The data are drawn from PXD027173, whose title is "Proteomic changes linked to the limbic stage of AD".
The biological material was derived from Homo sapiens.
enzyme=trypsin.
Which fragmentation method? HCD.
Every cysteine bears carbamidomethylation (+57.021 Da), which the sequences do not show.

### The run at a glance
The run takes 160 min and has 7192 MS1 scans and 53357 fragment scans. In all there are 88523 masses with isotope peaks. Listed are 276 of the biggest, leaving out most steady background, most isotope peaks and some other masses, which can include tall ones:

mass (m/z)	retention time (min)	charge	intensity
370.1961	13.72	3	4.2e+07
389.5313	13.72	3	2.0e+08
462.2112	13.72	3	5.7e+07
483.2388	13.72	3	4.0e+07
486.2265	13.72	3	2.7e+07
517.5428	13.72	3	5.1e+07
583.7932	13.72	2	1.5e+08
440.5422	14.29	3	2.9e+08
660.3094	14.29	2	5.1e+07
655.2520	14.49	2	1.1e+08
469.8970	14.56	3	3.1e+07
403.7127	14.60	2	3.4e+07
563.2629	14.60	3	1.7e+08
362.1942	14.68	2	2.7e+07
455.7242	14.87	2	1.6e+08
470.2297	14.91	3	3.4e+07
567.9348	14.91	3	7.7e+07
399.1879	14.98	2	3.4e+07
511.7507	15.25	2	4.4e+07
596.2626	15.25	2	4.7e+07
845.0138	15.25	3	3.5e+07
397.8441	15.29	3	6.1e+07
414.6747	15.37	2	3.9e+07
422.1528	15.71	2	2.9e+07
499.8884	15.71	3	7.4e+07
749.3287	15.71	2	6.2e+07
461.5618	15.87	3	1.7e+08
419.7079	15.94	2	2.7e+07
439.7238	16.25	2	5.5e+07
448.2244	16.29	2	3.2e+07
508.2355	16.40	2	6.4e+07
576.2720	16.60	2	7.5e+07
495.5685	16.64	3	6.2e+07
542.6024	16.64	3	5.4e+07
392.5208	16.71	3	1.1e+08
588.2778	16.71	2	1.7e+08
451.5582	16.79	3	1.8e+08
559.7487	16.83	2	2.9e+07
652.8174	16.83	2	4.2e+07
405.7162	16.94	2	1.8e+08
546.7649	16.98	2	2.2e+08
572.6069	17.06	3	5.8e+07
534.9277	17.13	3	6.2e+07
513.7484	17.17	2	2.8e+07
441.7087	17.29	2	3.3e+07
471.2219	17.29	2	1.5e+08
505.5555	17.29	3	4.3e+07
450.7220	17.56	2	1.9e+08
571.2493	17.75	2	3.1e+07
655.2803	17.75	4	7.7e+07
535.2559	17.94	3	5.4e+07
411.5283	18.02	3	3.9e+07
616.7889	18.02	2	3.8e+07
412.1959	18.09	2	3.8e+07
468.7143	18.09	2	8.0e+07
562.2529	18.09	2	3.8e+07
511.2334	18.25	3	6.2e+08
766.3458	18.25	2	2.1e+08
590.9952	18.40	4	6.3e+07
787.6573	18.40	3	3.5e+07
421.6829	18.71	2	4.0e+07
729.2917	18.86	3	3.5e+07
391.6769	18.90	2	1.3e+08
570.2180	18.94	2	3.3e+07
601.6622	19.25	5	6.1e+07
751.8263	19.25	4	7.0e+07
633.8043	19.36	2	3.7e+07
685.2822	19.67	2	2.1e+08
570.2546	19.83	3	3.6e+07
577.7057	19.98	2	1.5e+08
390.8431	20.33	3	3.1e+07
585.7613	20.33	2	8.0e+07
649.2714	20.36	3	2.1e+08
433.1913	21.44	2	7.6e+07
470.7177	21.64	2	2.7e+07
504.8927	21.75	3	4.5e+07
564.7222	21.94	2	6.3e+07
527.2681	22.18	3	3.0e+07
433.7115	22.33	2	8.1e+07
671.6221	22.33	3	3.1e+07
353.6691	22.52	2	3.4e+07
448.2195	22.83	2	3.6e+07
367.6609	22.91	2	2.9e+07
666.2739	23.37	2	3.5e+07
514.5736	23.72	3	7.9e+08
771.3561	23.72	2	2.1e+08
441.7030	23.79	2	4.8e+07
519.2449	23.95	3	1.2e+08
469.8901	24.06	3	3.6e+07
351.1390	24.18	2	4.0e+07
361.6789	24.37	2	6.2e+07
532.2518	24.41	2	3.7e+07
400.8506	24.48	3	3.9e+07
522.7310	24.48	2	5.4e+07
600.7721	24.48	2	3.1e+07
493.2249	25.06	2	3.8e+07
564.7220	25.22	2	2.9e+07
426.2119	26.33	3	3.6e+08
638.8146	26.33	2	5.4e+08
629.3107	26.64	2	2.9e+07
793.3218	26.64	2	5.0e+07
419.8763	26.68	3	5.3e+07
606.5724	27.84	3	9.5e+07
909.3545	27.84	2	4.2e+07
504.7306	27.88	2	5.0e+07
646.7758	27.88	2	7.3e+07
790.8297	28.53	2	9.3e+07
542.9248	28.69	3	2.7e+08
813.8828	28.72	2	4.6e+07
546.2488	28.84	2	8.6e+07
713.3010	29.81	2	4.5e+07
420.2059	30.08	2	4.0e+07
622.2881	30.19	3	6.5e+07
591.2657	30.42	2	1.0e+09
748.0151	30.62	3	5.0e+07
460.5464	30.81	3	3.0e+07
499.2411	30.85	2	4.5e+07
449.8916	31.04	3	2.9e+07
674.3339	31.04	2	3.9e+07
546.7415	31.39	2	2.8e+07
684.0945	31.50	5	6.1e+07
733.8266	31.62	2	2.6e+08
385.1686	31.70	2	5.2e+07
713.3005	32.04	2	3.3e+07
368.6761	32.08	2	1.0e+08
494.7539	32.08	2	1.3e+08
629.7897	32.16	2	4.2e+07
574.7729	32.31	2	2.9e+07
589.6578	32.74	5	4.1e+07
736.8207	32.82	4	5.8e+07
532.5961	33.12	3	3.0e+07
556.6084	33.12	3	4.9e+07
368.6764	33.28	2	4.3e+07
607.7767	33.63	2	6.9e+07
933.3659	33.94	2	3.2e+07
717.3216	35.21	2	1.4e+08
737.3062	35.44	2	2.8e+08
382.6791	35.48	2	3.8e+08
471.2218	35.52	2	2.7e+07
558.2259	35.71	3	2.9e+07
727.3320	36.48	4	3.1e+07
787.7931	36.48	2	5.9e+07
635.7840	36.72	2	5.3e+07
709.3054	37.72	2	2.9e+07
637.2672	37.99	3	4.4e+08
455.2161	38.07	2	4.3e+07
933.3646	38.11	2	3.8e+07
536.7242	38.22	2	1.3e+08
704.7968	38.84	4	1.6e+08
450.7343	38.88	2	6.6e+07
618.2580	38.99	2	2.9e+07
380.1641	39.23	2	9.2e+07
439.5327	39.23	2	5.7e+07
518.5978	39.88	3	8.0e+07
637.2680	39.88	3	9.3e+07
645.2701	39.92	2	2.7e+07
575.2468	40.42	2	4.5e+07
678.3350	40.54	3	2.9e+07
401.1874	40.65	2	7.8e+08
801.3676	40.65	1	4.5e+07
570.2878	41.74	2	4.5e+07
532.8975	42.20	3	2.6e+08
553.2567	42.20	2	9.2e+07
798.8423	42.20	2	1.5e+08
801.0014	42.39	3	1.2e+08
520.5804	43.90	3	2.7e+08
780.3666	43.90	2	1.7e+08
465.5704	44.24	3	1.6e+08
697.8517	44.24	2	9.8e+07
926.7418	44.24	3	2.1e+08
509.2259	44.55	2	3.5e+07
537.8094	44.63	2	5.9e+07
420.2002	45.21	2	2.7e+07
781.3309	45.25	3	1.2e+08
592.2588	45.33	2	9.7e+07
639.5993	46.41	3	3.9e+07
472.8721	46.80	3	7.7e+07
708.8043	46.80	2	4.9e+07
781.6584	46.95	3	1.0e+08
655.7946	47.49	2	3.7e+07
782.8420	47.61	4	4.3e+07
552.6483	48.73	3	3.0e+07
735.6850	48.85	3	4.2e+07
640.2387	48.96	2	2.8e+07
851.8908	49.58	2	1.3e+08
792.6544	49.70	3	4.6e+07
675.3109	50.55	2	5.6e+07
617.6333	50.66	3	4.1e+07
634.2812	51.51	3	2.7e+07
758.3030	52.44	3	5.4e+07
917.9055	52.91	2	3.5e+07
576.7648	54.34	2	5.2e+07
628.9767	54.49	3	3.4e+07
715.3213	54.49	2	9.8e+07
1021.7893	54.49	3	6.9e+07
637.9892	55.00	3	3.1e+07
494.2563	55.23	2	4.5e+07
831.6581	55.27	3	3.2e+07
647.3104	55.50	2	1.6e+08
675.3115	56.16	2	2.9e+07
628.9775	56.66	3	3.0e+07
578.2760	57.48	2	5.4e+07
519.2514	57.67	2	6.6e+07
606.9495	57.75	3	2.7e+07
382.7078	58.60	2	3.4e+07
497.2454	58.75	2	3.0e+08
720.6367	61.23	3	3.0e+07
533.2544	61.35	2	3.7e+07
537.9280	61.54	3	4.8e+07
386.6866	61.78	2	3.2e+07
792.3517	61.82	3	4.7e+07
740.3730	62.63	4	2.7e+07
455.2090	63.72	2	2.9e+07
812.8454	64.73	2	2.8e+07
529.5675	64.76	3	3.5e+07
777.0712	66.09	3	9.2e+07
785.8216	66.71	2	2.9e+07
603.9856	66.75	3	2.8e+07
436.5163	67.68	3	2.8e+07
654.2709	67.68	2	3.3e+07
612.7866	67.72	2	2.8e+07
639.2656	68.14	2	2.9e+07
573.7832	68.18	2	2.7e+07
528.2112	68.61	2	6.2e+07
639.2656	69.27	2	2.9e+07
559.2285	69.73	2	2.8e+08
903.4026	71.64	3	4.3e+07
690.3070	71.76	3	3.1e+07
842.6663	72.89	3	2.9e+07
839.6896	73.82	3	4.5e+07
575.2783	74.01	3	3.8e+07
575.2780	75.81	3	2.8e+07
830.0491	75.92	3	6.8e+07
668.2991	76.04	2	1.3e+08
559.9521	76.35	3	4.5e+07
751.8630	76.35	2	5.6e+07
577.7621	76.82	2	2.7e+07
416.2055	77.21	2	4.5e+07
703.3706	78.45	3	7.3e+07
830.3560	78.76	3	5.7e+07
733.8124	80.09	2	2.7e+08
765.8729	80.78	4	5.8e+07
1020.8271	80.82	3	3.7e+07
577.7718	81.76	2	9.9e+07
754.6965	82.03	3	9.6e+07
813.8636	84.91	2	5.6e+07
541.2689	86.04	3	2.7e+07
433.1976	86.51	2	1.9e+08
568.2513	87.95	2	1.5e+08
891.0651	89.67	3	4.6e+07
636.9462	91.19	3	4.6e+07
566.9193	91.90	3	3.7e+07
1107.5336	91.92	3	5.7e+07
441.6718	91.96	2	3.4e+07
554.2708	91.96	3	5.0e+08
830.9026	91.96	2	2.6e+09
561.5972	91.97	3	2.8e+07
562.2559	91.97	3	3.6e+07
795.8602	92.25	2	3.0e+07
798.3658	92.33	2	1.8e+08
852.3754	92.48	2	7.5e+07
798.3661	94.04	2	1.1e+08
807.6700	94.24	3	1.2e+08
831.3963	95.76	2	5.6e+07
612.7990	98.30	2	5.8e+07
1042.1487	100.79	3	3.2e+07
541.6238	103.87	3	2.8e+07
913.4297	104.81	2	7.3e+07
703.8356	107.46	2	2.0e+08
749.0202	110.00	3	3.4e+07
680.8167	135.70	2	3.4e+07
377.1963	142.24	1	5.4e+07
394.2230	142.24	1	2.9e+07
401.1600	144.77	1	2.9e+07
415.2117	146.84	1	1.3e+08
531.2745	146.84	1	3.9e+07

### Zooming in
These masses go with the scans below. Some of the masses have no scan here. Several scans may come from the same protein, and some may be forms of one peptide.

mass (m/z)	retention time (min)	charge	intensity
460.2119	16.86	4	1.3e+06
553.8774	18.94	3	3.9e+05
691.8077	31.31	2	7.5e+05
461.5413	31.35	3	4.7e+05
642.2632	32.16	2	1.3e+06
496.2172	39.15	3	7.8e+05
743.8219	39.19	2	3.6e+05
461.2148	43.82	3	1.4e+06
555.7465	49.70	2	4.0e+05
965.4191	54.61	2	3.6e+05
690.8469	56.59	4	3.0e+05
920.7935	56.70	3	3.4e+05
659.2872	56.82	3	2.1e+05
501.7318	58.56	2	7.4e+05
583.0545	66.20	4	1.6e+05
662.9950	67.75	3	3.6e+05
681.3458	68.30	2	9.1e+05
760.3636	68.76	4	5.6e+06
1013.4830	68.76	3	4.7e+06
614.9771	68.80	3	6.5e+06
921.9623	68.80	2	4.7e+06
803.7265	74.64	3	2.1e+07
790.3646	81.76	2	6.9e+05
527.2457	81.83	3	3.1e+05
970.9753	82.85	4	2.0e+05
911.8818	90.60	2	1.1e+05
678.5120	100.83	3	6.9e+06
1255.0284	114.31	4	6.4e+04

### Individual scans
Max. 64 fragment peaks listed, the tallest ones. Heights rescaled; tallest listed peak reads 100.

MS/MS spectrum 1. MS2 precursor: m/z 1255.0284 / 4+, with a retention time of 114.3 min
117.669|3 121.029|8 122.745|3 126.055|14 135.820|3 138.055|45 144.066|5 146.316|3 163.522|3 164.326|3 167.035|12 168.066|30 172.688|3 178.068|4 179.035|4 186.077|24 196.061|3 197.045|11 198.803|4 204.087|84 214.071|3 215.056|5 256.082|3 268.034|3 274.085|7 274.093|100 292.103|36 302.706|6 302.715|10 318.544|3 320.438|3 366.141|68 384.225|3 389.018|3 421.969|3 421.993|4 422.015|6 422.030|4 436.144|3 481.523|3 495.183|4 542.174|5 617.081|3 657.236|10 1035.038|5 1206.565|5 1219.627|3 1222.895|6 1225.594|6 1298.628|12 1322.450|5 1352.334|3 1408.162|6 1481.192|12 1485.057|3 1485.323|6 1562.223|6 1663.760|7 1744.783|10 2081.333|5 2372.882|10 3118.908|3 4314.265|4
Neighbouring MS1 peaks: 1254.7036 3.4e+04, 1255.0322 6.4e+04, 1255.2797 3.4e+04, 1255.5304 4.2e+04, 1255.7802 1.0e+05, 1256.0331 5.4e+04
First choice: no confident match

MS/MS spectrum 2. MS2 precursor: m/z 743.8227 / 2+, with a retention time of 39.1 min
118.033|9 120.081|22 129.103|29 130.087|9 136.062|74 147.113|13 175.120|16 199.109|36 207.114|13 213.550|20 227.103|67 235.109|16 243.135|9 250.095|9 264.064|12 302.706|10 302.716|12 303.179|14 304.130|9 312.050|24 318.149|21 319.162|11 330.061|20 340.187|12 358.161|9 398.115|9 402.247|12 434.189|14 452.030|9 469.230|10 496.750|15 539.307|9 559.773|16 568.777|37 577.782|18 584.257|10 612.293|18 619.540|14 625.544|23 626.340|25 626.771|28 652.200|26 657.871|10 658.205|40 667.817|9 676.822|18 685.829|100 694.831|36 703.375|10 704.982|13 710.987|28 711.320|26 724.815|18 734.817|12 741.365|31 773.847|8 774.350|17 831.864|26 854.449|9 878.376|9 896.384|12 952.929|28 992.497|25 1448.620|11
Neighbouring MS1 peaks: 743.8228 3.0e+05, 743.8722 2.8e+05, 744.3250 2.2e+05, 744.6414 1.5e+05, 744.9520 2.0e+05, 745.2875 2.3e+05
First choice: FSSGSS(ph)IDSHVQR
Est. probability: 0.40
Other possibilities: FSS(ph)GSSIDSHVQR 0.35; FSSGS(ph)SIDSHVQR 0.20
Too few site-determining ions to place the modification firmly.
Labelled peaks (best match): 120.08 [Imm-F], 175.12 [y1], 207.11 [a2], 235.11 [b2], 303.18 [y2], 304.13 [b3-H2O], 402.25 [y3], 539.31 [y4], 577.78 [y11-H3PO4²⁺], 626.34 [y5], 626.77 [y11²⁺], 694.83 [precursor-H3PO4²⁺], 734.82 [precursor-H2O²⁺], 741.37 [y6], 854.45 [y7]

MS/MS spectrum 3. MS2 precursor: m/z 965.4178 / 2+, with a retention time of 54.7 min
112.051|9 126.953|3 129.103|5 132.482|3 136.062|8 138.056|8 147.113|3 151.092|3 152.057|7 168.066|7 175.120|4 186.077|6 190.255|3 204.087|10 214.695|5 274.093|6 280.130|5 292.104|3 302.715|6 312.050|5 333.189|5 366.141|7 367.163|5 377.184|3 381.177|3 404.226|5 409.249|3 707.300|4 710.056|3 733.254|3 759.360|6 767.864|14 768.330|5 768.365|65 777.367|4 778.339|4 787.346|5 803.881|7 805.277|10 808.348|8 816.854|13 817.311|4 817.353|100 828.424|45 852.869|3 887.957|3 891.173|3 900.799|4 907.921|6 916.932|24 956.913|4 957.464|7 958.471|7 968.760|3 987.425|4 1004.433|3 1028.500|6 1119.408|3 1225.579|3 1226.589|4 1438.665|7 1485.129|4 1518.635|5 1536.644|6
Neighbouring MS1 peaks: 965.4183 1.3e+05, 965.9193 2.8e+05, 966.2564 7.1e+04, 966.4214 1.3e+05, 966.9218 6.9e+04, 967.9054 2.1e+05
First choice: no peptide assigned

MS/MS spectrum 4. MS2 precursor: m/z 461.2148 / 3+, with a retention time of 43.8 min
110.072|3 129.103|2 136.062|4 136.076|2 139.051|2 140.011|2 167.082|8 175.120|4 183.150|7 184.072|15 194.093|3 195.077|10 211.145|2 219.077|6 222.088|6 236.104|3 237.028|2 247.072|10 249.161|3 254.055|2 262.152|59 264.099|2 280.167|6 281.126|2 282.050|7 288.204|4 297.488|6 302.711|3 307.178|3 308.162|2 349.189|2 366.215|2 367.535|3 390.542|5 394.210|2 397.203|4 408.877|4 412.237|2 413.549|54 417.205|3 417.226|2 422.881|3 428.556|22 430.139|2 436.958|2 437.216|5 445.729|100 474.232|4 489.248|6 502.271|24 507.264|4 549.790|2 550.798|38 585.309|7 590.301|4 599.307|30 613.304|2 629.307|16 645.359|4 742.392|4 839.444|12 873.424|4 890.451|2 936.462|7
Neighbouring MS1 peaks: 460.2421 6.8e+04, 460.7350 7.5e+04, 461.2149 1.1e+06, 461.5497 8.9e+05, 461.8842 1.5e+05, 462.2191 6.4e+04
First choice: unidentified

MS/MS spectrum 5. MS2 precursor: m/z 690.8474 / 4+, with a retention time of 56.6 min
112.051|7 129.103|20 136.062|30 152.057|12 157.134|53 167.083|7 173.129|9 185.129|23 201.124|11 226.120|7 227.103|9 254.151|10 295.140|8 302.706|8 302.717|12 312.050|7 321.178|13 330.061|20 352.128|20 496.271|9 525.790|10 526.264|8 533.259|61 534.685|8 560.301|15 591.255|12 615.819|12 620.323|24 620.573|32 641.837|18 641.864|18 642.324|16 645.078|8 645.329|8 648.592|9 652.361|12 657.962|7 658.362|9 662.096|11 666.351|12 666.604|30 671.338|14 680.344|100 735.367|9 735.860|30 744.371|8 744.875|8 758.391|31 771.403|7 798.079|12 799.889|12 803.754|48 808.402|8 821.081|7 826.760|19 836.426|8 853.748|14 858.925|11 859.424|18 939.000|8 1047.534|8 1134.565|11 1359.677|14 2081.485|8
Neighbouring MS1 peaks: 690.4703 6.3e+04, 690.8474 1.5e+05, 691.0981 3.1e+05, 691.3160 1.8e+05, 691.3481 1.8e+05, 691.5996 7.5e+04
First choice: ALS(ph)PQRPLTTQQPQSGTLKDPDSSK
Est. probability: 0.90
Labelled peaks: 129.10 [y1-H2O], 157.13 [a2], 185.13 [b2], 226.12 [int(PQ)], 254.15 [b3-H3PO4], 321.18 [y3], 352.13 [b3], 533.26 [y5], 652.36 [b12-H3PO4²⁺], 666.35 [precursor-H3PO4⁴⁺], 666.60 [precursor-H3PO4⁴⁺ 13C], 671.34 [y13-H2O²⁺], 680.34 [y13²⁺], 735.37 [y14-H2O²⁺], 735.86 [y14-NH3²⁺], 744.37 [y14²⁺], 744.88 [y14²⁺ 13C], 771.40 [y21³⁺], 799.89 [y15-NH3²⁺], 803.75 [y22³⁺], 808.40 [y15²⁺], 858.93 [y16²⁺], 859.42 [y23³⁺], 1047.53 [y10], 1134.57 [y11], 1359.68 [y13]

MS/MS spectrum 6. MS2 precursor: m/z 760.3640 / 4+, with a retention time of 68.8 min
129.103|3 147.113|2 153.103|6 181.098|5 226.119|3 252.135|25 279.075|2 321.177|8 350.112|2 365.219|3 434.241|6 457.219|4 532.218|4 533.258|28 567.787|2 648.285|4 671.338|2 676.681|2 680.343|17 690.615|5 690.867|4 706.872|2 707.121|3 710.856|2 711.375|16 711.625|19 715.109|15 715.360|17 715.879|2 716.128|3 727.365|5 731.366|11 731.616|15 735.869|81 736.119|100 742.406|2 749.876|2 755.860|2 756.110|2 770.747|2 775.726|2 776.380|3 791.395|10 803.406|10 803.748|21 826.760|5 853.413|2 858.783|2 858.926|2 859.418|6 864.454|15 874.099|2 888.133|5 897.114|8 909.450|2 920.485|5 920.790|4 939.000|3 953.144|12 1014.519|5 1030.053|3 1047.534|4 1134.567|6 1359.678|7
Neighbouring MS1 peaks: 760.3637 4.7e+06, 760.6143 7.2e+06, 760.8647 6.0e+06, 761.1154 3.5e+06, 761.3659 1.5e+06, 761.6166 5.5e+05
Against scan 5, this peptide measures about 278.07 Da heavier. Shared peaks include that scan's y5, y10, y11, y13, y13²⁺, y16²⁺, y22³⁺ and y23³⁺.
First choice: T(ph)PALS(ph)PQRPLTTQQPQSGTLKDPDSSK
Est. probability: 0.99
Labelled peaks: 129.10 [y1-H2O], 147.11 [y1], 181.10 [b2-H3PO4], 226.12 [int(PQ)], 252.14 [b3-H3PO4], 279.08 [b2], 321.18 [y3], 350.11 [b3], 365.22 [b4-H3PO4], 457.22 [b8-H3PO4²⁺], 532.22 [b5-H3PO4], 533.26 [y5], 567.79 [y11²⁺], 648.29 [y6], 671.34 [y13-H2O²⁺], 676.68 [y19³⁺], 680.34 [y13²⁺], 715.11 [y26⁴⁺], 715.36 [y26⁴⁺ 13C], 727.37 [b13-H3PO4²⁺], 735.87 [precursor-H3PO4⁴⁺], 736.12 [precursor-H3PO4⁴⁺ 13C], 755.86 [precursor-H2O⁴⁺], 756.11 [precursor-NH3⁴⁺], 776.38 [y7], 791.40 [b14-H3PO4²⁺], 803.75 [y22³⁺], 858.93 [y16²⁺], 859.42 [y23³⁺], 897.11 [y24³⁺], 909.45 [y17²⁺], 920.79 [y25³⁺], 953.14 [y26³⁺], 1014.52 [y19²⁺], 1047.53 [y10], 1134.57 [y11], 1359.68 [y13]

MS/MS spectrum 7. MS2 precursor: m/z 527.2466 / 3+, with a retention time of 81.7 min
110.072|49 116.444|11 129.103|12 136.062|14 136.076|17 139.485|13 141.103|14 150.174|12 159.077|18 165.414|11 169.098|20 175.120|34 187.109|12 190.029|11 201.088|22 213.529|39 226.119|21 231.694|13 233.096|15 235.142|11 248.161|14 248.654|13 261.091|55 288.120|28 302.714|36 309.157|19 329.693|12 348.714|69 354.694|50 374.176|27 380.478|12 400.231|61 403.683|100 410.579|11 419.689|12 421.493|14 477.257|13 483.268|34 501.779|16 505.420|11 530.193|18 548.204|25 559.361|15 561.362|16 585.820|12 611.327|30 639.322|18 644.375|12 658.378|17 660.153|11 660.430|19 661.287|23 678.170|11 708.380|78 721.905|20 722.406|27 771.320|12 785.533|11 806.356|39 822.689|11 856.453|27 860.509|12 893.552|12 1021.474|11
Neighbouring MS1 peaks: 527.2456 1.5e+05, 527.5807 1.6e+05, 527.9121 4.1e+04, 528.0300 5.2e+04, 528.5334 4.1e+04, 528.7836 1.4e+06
First choice: MEISAELPQT(ph)PQR
Est. probability: 0.99
Labelled peaks: 175.12 [y1], 233.10 [a2], 261.09 [b2], 288.12 [int(SAE)], 354.69 [y6-H3PO4²⁺], 374.18 [b3], 400.23 [y3], 403.68 [y6²⁺], 483.27 [y4-H3PO4], 611.33 [y5-H3PO4], 661.29 [b6], 708.38 [y6-H3PO4], 806.36 [y6]

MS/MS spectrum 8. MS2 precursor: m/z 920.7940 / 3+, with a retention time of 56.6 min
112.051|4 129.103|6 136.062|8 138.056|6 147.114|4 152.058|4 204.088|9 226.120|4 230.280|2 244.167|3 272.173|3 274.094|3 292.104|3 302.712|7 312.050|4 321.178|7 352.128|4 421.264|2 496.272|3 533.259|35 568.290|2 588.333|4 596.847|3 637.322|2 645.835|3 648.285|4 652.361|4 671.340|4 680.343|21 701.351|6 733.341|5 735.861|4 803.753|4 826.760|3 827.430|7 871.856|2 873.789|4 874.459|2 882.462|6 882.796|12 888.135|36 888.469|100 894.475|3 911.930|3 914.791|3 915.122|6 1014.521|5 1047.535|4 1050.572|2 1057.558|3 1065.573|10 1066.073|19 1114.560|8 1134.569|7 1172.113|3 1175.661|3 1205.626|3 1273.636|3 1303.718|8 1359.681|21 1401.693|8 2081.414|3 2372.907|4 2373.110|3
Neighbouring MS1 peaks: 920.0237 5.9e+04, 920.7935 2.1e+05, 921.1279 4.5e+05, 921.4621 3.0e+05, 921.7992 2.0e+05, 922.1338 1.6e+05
Same neutral mass as scan 5, at another charge and at about the same time. Shared peaks include scan 5's b3, y3, y5, y10, y11, y13, y13²⁺ and y22³⁺.
First choice: ALS(ph)PQRPLTTQQPQSGTLKDPDSSK
Est. probability: 0.90
Labelled peaks: 129.10 [y1-H2O], 147.11 [y1], 226.12 [int(PQ)], 321.18 [y3], 352.13 [b3], 533.26 [y5], 588.33 [b11-H3PO4²⁺], 637.32 [b11²⁺], 648.29 [y6], 652.36 [b12-H3PO4²⁺], 671.34 [y13-H2O²⁺], 680.34 [y13²⁺], 701.35 [b12²⁺], 733.34 [b6], 735.86 [y14-NH3²⁺], 803.75 [y22³⁺], 888.14 [precursor-H3PO4³⁺], 888.47 [precursor-H3PO4³⁺ 13C], 914.79 [precursor-H2O³⁺], 915.12 [precursor-NH3³⁺], 1014.52 [y19²⁺], 1047.54 [y10], 1065.57 [b20-H3PO4²⁺], 1066.07 [b20-H3PO4²⁺ 13C], 1114.56 [b20²⁺], 1134.57 [y11], 1175.66 [b11-H3PO4], 1273.64 [b11], 1303.72 [b12-H3PO4], 1359.68 [y13], 1401.69 [b12]

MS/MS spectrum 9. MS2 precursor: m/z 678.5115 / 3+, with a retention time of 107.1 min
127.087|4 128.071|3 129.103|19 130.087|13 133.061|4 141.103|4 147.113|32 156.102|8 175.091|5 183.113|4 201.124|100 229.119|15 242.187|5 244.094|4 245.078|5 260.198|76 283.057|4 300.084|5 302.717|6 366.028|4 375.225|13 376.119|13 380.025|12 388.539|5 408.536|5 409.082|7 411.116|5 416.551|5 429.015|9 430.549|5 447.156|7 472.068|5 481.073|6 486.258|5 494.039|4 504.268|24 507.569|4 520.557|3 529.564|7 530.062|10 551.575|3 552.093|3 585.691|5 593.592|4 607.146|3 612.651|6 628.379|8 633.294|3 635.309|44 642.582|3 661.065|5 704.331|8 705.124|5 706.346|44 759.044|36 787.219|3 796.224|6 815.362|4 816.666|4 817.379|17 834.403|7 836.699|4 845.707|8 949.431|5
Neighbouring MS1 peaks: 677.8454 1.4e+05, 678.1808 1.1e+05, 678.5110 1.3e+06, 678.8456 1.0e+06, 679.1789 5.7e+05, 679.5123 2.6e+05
First choice: unknown

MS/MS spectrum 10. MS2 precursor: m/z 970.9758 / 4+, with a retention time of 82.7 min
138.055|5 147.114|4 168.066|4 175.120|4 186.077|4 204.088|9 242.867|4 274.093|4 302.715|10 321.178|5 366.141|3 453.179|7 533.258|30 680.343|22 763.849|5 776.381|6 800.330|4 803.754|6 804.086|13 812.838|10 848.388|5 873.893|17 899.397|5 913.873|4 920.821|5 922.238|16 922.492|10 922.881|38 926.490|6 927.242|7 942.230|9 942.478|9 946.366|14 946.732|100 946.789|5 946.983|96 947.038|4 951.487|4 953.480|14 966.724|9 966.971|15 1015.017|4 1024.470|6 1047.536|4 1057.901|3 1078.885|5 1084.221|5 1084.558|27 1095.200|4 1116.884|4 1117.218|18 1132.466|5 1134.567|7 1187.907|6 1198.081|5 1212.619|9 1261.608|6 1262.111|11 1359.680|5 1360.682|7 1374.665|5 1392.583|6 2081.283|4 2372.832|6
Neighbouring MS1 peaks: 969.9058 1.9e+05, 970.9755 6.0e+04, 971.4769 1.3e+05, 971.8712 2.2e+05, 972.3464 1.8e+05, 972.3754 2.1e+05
First choice: MNQLLSRT(ph)PALS(ph)PQRPLTTQQPQSGTLKDPDSSK
Est. probability: 0.45
Other possibilities: MNQLLS(ph)RTPALS(ph)PQRPLTTQQPQSGTLKDPDSSK 0.40
Too few site-determining ions to place the modification firmly.
Labelled peaks (best match): 147.11 [y1], 321.18 [y3], 533.26 [y5], 680.34 [y13²⁺], 776.38 [y7], 803.75 [y22³⁺], 804.09 [y22³⁺ 13C], 926.49 [b8-H3PO4], 966.72 [precursor-NH3⁴⁺], 966.97 [precursor-NH3⁴⁺ 13C], 1024.47 [b8], 1047.54 [y10], 1084.56 [b19-H3PO4²⁺], 1116.88 [b29³⁺], 1134.57 [y11], 1261.61 [b21²⁺], 1262.11 [b21²⁺ 13C], 1359.68 [y13], 1360.68 [y13 13C], 1374.67 [b12-H3PO4]

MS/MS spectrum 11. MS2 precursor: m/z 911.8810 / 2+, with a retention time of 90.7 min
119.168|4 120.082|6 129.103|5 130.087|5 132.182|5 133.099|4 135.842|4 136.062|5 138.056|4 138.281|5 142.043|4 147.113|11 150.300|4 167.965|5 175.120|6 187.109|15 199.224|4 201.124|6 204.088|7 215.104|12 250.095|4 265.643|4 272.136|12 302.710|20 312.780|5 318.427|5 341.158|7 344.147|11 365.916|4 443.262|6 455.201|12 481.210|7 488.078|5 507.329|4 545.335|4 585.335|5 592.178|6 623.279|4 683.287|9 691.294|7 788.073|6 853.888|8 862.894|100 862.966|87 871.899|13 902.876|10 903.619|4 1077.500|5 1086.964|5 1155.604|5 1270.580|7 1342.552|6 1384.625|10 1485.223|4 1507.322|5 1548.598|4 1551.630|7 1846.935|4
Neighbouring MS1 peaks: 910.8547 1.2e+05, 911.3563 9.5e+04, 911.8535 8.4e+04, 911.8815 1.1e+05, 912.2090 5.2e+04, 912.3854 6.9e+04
First choice: RDS(ph)NPFTEIAMSSCK
Est. probability: 0.90
Labelled peaks: 120.08 [Imm-F], 129.10 [y1-H2O], 130.09 [y1-NH3], 147.11 [y1], 272.14 [b2], 341.16 [b3-H3PO4], 455.20 [b4-H3PO4], 481.21 [y4], 683.29 [y6], 862.89 [precursor-H3PO4²⁺], 902.88 [precursor-H2O²⁺], 1270.58 [y11], 1342.55 [b11], 1384.63 [y12], 1551.63 [y13]

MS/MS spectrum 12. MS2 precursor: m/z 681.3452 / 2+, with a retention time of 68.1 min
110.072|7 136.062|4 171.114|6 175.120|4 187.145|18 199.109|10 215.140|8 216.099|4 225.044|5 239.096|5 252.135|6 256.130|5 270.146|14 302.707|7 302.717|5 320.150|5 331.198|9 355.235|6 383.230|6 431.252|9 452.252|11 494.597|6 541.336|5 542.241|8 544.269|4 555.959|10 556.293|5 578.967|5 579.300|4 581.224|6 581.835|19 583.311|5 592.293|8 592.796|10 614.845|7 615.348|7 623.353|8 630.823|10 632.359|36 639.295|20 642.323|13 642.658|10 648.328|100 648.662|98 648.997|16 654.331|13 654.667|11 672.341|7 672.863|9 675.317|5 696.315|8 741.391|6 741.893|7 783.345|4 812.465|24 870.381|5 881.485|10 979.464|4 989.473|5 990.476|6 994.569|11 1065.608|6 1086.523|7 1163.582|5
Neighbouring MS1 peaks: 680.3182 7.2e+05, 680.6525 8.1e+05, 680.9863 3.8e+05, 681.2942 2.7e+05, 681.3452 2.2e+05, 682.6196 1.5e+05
First choice: TPALS(ph)PQRPLTT
Est. probability: 0.98
Labelled peaks: 171.11 [a2], 199.11 [b2], 252.14 [b3-H2O], 270.15 [b3], 355.24 [a4], 383.23 [b4], 431.25 [y4], 452.25 [b5-H3PO4], 581.84 [y11-H3PO4²⁺], 630.82 [y11²⁺], 632.36 [precursor-H3PO4²⁺], 672.34 [precursor-H2O²⁺], 812.47 [y7], 881.49 [y8-H3PO4], 979.46 [y8], 994.57 [y9-H3PO4], 1065.61 [y10-H3PO4], 1163.58 [y10]

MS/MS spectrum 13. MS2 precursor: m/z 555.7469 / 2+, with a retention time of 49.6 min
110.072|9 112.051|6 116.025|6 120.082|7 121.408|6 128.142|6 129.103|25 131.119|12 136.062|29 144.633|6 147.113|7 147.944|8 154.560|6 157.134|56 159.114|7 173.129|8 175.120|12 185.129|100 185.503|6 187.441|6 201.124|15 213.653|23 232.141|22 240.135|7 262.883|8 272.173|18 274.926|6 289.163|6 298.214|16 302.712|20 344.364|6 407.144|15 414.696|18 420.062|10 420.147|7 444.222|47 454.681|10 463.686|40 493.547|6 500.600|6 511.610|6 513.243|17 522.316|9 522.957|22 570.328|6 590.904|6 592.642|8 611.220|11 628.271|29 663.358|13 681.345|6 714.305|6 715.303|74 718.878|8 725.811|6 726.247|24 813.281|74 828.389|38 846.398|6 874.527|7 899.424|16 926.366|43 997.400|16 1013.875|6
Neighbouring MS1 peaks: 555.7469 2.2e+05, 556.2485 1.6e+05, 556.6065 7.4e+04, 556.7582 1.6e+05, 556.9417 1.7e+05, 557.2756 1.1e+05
First choice: LALSDS(ph)PDGR
Est. probability: 0.99
Labelled peaks: 157.13 [a2], 173.13 [int(LS-CO)], 175.12 [y1], 185.13 [b2], 201.12 [int(LS)], 232.14 [y2], 298.21 [b3], 407.14 [y7²⁺], 414.70 [y8-H3PO4²⁺], 444.22 [y4], 454.68 [y8-H2O²⁺], 463.69 [y8²⁺], 513.24 [y5-H3PO4], 611.22 [y5], 628.27 [y6-H3PO4], 715.30 [y7-H3PO4], 726.25 [y6], 813.28 [y7], 828.39 [y8-H3PO4], 899.42 [y9-H3PO4], 926.37 [y8], 997.40 [y9]

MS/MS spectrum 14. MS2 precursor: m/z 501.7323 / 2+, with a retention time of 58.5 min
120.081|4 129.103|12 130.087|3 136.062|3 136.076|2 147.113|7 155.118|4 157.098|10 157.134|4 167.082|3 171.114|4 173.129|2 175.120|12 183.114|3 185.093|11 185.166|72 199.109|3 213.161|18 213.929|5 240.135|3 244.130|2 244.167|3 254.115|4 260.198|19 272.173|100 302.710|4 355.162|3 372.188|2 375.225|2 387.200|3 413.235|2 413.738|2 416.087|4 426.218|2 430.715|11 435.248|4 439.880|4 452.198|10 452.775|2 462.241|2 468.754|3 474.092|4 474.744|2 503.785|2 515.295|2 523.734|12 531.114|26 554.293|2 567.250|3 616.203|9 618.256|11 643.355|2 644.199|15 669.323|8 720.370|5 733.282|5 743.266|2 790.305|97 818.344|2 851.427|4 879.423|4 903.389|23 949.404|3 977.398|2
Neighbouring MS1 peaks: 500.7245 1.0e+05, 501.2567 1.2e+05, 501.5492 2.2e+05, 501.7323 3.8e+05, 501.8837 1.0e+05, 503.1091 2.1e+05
First choice: VLGDY(ph)DIK
Est. probability: 0.99
Labelled peaks: 129.10 [y1-H2O], 130.09 [y1-NH3], 136.08 [Imm-Y], 147.11 [y1], 171.11 [int(LG)], 185.17 [a2], 213.16 [b2], 260.20 [y2], 375.23 [y3], 416.09 [int(GDY(ph))], 452.20 [y7²⁺], 474.09 [int(DY(ph)D)], 531.11 [int(GDY(ph)D)], 618.26 [y4], 733.28 [y5], 743.27 [b6], 790.31 [y6], 903.39 [y7]

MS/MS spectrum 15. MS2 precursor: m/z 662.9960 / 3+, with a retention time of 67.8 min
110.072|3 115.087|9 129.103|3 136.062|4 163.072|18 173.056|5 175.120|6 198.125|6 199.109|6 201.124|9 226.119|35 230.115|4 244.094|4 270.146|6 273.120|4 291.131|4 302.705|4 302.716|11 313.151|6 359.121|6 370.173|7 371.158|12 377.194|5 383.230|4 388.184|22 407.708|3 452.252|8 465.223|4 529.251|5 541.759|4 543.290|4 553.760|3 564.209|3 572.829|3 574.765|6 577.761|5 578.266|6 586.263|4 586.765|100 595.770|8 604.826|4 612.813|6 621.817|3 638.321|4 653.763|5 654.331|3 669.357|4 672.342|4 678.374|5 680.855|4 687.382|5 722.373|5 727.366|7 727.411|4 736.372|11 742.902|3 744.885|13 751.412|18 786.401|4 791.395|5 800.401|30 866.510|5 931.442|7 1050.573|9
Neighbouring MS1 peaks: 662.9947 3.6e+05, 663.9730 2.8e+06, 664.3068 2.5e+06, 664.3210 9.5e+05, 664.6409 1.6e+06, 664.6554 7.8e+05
Compared with scan 12, the neutral mass is about 625.29 Da heavier. Shared peaks include scan 12's b2, b3 and b4.
First choice: TPALS(ph)PQRPLTTQQPQSG
Est. probability: 0.98
Labelled peaks: 163.07 [y2], 199.11 [b2], 270.15 [b3], 273.12 [y3-H2O], 291.13 [y3], 313.15 [int(PQS)], 370.17 [y4-H2O], 371.16 [y4-NH3], 383.23 [b4], 388.18 [y4], 452.25 [b5-H3PO4], 572.83 [b11-H3PO4²⁺], 612.81 [b11-H2O²⁺], 621.82 [b11²⁺], 669.36 [int(PLTTQQ)], 672.34 [b12²⁺], 687.38 [b13-H3PO4²⁺], 727.37 [b13-H2O²⁺], 736.37 [b13²⁺], 751.41 [b14-H3PO4²⁺], 791.40 [b14-H2O²⁺], 800.40 [b14²⁺], 931.44 [b8]

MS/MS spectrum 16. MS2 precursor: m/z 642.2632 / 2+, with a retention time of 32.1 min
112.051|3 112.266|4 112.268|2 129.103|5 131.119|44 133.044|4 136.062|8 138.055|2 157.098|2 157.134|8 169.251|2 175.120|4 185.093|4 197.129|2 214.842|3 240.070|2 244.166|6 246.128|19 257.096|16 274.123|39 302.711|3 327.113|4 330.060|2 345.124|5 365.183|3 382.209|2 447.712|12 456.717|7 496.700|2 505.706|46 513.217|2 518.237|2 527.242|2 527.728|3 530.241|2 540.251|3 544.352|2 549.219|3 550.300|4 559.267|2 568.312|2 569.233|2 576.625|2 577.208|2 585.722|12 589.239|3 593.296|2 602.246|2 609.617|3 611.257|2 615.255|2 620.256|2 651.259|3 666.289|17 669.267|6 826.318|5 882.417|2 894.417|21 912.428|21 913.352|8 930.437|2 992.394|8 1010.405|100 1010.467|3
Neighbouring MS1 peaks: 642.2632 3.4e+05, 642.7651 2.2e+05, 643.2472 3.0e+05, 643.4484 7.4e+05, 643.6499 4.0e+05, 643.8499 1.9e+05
First choice: LCPSCPASS(ph)PK
Est. probability: 0.85
Other possibilities: LCPSCPAS(ph)SPK 0.10
Too few site-determining ions to place the modification firmly.
Labelled peaks (best match): 129.10 [y1-H2O], 133.04 [Imm-C(cam)], 157.10 [int(PS-CO)], 185.09 [int(PS)], 244.17 [y2], 246.13 [a2], 274.12 [b2], 327.11 [int(CPS-H2O)], 345.12 [int(CPS)], 456.72 [y9-H3PO4²⁺], 496.70 [y9-H2O²⁺], 505.71 [y9²⁺], 513.22 [int(PSCPA)], 568.31 [y6-H3PO4], 569.23 [y5], 577.21 [y10-NH3²⁺], 585.72 [y10²⁺], 666.29 [y6], 826.32 [y7], 912.43 [y9-H3PO4], 913.35 [y8], 992.39 [y9-H2O], 1010.41 [y9]

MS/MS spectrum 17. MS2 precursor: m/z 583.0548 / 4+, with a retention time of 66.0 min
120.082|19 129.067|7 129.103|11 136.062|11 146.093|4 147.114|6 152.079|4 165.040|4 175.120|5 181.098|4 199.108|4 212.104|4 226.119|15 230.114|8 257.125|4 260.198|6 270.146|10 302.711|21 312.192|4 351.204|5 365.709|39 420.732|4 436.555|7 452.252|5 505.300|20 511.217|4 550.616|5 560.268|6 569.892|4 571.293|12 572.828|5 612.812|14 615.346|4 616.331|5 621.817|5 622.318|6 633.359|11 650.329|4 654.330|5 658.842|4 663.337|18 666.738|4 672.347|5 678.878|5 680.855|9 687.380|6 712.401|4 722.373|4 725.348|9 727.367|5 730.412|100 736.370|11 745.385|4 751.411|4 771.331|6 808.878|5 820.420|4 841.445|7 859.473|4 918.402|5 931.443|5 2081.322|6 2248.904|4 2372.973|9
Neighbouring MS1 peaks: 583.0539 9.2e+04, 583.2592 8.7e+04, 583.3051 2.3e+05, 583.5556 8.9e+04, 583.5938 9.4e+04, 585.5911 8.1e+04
Relative to scan 15, this peptide measures about 342.22 Da heavier. Shared peaks include scan 15's b2, b3, b8, b11²⁺, b12²⁺ and b13²⁺. Shifted by that mass: scan 15's y2 to 505.30 (y5 here), y3 to 633.36 (y6 here), y4 to 730.41 (y7 here).
First choice: TPALS(ph)PQRPLTTQQPQSGTLK
Est. probability: 0.98
Labelled peaks: 129.10 [y1-H2O], 147.11 [y1], 181.10 [b2-H2O], 199.11 [b2], 212.10 [int(TQ-H2O)], 226.12 [int(PQ)], 230.11 [int(TQ)], 257.13 [int(QQ)], 260.20 [y2], 270.15 [b3], 312.19 [int(PLT)], 365.71 [y7²⁺], 420.73 [y8-H2O²⁺], 452.25 [b5-H3PO4], 505.30 [y5], 571.29 [b10²⁺], 572.83 [b11-H3PO4²⁺], 612.81 [b11-H2O²⁺], 615.35 [y6-H2O], 616.33 [y6-NH3], 621.82 [b11²⁺], 622.32 [b11²⁺ 13C], 633.36 [y6], 663.34 [b12-H2O²⁺], 672.35 [b12²⁺], 687.38 [b13-H3PO4²⁺], 712.40 [y7-H2O], 727.37 [b13-H2O²⁺], 730.41 [y7], 736.37 [b13²⁺], 751.41 [b14-H3PO4²⁺], 841.45 [y8-NH3], 931.44 [b8]

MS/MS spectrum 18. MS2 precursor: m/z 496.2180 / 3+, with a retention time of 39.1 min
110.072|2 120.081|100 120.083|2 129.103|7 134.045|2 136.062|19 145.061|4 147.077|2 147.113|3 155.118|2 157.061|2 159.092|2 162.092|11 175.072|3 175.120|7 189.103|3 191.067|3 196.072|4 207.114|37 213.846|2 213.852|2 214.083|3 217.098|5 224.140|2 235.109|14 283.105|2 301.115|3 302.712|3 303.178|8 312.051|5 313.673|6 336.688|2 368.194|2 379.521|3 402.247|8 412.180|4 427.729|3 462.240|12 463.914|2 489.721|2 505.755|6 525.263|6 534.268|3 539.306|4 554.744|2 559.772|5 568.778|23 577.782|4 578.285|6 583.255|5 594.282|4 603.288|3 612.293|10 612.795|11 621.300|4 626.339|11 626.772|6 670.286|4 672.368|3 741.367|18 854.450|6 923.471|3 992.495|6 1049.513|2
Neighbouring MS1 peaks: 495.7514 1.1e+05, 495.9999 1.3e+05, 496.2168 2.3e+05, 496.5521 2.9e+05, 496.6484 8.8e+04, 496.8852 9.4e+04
First choice: FSSGSS(ph)IDSHVQR
Est. probability: 0.95
Labelled peaks: 110.07 [Imm-H], 120.08 [Imm-F], 145.06 [int(SG)], 147.08 [int(SS-CO)], 157.06 [int(SS-H2O)], 175.07 [int(SS)], 175.12 [y1], 207.11 [a2], 217.10 [b2-H2O], 235.11 [b2], 303.18 [y2], 313.67 [y5²⁺], 402.25 [y3], 427.73 [y7²⁺], 462.24 [y8-H3PO4²⁺], 505.76 [y9-H3PO4²⁺], 534.27 [y10-H3PO4²⁺], 539.31 [y4], 554.74 [y9²⁺], 577.78 [y11-H3PO4²⁺], 583.26 [y10²⁺], 621.30 [y12-H3PO4²⁺], 626.34 [y5], 626.77 [y11²⁺], 670.29 [y12²⁺], 741.37 [y6], 854.45 [y7], 923.47 [y8-H3PO4]

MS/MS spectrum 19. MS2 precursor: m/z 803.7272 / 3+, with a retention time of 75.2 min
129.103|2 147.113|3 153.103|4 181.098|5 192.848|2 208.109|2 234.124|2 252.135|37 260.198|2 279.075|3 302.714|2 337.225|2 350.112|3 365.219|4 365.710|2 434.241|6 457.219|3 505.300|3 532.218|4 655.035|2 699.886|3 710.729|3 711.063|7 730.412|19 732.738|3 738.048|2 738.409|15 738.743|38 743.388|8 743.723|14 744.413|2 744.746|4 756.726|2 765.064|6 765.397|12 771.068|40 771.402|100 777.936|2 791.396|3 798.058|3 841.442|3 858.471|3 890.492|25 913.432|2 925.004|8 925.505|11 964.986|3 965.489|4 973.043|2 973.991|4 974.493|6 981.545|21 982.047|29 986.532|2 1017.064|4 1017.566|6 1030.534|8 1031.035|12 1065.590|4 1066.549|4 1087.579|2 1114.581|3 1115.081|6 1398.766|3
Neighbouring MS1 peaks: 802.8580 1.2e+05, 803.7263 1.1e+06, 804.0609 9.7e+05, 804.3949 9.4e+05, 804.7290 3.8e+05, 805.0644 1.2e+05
Against scan 17, the neutral mass is about 79.97 Da heavier. The peaks in common include that scan's y1, y2, y5, y7 and y7²⁺. Moved by the same mass: that scan's b2 to 279.08, b3 to 350.11.
First choice: T(ph)PALS(ph)PQRPLTTQQPQSGTLK
Est. probability: 0.99
Labelled peaks: 129.10 [y1-H2O], 147.11 [y1], 181.10 [b2-H3PO4], 252.14 [b3-H3PO4], 260.20 [y2], 279.08 [b2], 350.11 [b3], 365.22 [b4-H3PO4], 365.71 [y7²⁺], 457.22 [b8-H3PO4²⁺], 505.30 [y5], 532.22 [b5-H3PO4], 699.89 [y13²⁺], 730.41 [y7], 743.39 [y20³⁺], 743.72 [y20³⁺ 13C], 771.07 [precursor-H3PO4³⁺], 771.40 [precursor-H3PO4³⁺ 13C], 777.94 [y14²⁺], 791.40 [b14-H3PO4²⁺], 798.06 [precursor-NH3³⁺], 841.44 [y8-NH3], 858.47 [y8], 890.49 [y16²⁺], 913.43 [b8-H3PO4], 925.00 [y17-H3PO4²⁺], 925.51 [y17-H3PO4²⁺ 13C], 964.99 [y17-H2O²⁺], 965.49 [y17-H2O²⁺ 13C], 973.99 [y17²⁺], 974.49 [y17²⁺ 13C], 981.55 [y18-H3PO4²⁺], 982.05 [y18-H3PO4²⁺ 13C], 986.53 [y9], 1017.06 [y19-H3PO4²⁺], 1017.57 [y19-H3PO4²⁺ 13C], 1030.53 [y18²⁺], 1031.04 [y18²⁺ 13C], 1065.59 [y20-H3PO4²⁺], 1087.58 [y10], 1114.58 [y20²⁺], 1115.08 [y20²⁺ 13C], 1398.77 [y13]

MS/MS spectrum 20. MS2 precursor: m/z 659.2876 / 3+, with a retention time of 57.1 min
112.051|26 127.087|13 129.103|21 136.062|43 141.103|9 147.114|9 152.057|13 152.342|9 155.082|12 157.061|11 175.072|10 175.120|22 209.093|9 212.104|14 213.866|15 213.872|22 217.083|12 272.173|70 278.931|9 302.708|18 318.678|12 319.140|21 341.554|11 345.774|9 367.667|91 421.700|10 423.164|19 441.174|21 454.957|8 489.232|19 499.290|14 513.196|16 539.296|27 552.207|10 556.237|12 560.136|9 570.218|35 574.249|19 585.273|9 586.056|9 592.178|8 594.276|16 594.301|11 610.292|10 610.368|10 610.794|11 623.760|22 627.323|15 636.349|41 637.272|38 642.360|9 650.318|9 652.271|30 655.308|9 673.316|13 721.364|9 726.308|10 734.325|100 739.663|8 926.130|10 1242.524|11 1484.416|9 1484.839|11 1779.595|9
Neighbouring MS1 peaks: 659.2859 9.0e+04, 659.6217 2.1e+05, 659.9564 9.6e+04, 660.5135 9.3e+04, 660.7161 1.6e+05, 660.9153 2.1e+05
First choice: SSEGGVGVGPGGGDEPPTS(ph)PR
Est. probability: 0.85
Labelled peaks: 127.09 [int(GP-CO)], 155.08 [int(GP)], 157.06 [b2-H2O], 175.07 [b2], 175.12 [y1], 212.10 [int(GPG)], 217.08 [int(SE)], 272.17 [y2], 318.68 [y6-H3PO4²⁺], 319.14 [y5²⁺], 367.67 [y6²⁺], 513.20 [int(PGGGDE)], 539.30 [y5-H3PO4], 556.24 [b7-H2O], 574.25 [b7], 623.76 [y12²⁺], 636.35 [y6-H3PO4], 637.27 [y5], 652.27 [y13²⁺], 655.31 [b8-H2O], 673.32 [b8], 734.33 [y6], 1242.52 [b15]

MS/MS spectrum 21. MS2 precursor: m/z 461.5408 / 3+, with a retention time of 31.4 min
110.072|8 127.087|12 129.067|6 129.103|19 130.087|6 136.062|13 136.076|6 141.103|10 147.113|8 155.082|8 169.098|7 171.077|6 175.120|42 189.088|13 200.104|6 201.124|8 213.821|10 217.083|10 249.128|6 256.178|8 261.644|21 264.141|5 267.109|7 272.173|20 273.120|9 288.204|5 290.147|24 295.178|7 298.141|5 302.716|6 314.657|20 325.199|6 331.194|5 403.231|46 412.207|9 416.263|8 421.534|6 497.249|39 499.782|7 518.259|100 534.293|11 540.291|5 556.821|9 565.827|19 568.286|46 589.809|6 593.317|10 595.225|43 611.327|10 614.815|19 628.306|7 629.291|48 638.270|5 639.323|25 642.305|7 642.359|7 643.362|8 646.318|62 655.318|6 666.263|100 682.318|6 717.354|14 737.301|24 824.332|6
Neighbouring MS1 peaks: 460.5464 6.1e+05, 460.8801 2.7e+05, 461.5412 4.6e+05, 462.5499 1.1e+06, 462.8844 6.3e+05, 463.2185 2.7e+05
First choice: RVS(ph)GDAAQDLDR
Est. probability: 0.99
Labelled peaks: 175.12 [y1], 200.10 [int(AQ)], 249.13 [b5-H3PO4²⁺], 256.18 [b2], 273.12 [y2-NH3], 290.15 [y2], 314.66 [y5-H2O²⁺], 325.20 [b3-H3PO4], 403.23 [y3], 497.25 [b5-H3PO4], 518.26 [y4], 568.29 [b6-H3PO4], 595.23 [b5], 628.31 [y5-H2O], 629.29 [y5-NH3], 638.27 [a6], 639.32 [b7-H3PO4], 646.32 [y5], 666.26 [b6], 717.35 [y6], 737.30 [b7]

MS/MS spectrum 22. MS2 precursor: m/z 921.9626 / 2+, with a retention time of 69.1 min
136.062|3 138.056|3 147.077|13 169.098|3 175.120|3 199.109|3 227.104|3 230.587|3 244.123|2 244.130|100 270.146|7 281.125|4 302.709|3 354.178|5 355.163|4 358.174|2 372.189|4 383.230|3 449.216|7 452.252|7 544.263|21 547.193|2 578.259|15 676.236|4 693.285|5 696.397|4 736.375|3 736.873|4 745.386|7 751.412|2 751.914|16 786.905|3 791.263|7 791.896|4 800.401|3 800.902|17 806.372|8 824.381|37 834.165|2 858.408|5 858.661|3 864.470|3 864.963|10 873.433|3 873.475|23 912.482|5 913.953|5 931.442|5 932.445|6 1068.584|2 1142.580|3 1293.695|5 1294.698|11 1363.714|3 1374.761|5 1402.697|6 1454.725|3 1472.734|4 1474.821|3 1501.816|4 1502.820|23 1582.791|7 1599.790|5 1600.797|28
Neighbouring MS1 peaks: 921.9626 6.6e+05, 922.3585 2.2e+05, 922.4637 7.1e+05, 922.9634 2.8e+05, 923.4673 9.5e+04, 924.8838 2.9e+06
Against scan 15, the neutral mass is about 144.06 Da lighter. Recurring here: that scan's b2, b3, b4, b8, b13²⁺ and b14²⁺. Moved by the same mass: scan 15's y3 to 147.08 (y1 here), y4 to 244.13 (y2 here).
First choice: TPALS(ph)PQRPLTTQQPQ
Est. probability: 0.98
Labelled peaks: 147.08 [y1], 199.11 [b2], 227.10 [y2-NH3], 244.13 [y2], 270.15 [b3], 354.18 [y3-H2O], 355.16 [y3-NH3], 358.17 [int(TQQ)], 372.19 [y3], 383.23 [b4], 452.25 [b5-H3PO4], 736.38 [b13²⁺], 736.87 [b13²⁺ 13C], 751.41 [b14-H3PO4²⁺], 791.90 [b14-NH3²⁺], 800.40 [b14²⁺], 912.48 [y8], 931.44 [b8], 932.45 [b8 13C], 1068.58 [y9], 1293.70 [y11], 1501.82 [b14-H3PO4], 1599.79 [b14]

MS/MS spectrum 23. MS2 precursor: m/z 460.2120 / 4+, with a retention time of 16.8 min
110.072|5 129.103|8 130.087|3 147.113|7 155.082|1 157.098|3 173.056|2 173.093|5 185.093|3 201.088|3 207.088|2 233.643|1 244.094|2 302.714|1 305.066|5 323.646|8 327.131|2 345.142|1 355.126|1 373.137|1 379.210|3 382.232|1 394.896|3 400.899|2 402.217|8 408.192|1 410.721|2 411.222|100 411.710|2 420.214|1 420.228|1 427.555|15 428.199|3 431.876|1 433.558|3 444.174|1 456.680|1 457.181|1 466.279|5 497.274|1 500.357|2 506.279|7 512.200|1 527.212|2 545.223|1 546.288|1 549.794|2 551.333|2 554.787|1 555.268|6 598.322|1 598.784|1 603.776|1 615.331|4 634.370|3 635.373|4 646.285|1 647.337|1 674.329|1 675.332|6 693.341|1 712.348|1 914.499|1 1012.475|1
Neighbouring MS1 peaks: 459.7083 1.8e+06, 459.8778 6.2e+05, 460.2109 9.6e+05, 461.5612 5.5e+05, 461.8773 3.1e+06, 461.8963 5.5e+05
First choice: unidentified

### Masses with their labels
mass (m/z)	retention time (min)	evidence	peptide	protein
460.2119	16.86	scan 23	unknown	-
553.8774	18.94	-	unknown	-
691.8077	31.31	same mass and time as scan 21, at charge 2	RVS(ph)GDAAQDLDR	IRS2
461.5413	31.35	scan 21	RVS(ph)GDAAQDLDR	IRS2
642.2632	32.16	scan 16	LCPSCPASS(ph)PK (site uncertain)	IRS2
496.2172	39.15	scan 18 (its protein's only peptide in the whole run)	FSSGSS(ph)IDSHVQR	SGSM2 (rests on one peptide)
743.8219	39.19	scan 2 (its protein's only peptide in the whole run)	FSSGSS(ph)IDSHVQR (site uncertain)	SGSM2 (rests on one peptide)
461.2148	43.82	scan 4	unknown	-
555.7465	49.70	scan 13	LALSDS(ph)PDGR	KCNC1
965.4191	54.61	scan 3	unknown	-
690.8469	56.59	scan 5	ALS(ph)PQRPLTTQQPQSGTLKDPDSSK	SYN2
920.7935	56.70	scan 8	ALS(ph)PQRPLTTQQPQSGTLKDPDSSK	SYN2
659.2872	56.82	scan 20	SSEGGVGVGPGGGDEPPTS(ph)PR	IRS2
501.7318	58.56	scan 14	VLGDY(ph)DIK	SYN2
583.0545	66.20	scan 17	TPALS(ph)PQRPLTTQQPQSGTLK	SYN2
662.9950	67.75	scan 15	TPALS(ph)PQRPLTTQQPQSG	SYN2
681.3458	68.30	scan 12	TPALS(ph)PQRPLTT	SYN2
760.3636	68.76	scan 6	T(ph)PALS(ph)PQRPLTTQQPQSGTLKDPDSSK	SYN2
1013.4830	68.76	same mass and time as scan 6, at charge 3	T(ph)PALS(ph)PQRPLTTQQPQSGTLKDPDSSK	SYN2
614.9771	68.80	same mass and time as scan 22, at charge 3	TPALS(ph)PQRPLTTQQPQ	SYN2
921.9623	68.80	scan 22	TPALS(ph)PQRPLTTQQPQ	SYN2
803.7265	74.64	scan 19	T(ph)PALS(ph)PQRPLTTQQPQSGTLK	SYN2
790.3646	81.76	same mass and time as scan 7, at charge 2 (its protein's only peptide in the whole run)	MEISAELPQT(ph)PQR	UBR1 (rests on one peptide)
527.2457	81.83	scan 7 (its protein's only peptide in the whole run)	MEISAELPQT(ph)PQR	UBR1 (rests on one peptide)
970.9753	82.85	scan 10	MNQLLSRT(ph)PALS(ph)PQRPLTTQQPQSGTLKDPDSSK (site uncertain)	SYN2
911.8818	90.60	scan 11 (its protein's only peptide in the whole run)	RDS(ph)NPFTEIAMSSCK	KCNN3 (rests on one peptide)
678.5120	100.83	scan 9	unknown	-
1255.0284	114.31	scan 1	unknown	-

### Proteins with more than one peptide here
- Scans 5, 6, 8, 10, 12, 14, 15, 17, 19 and 22: 8 peptides of Synapsin-2 (SYN2, Q92777). These scans cover residues 135-142 and 414-447 of its 582 residues.
- Scans 16, 20 and 21: 3 peptides of Insulin receptor substrate 2 (IRS2, Q9Y4H2). These scans cover residues 558-569, 612-622 and 1185-1205 of its 1338 residues.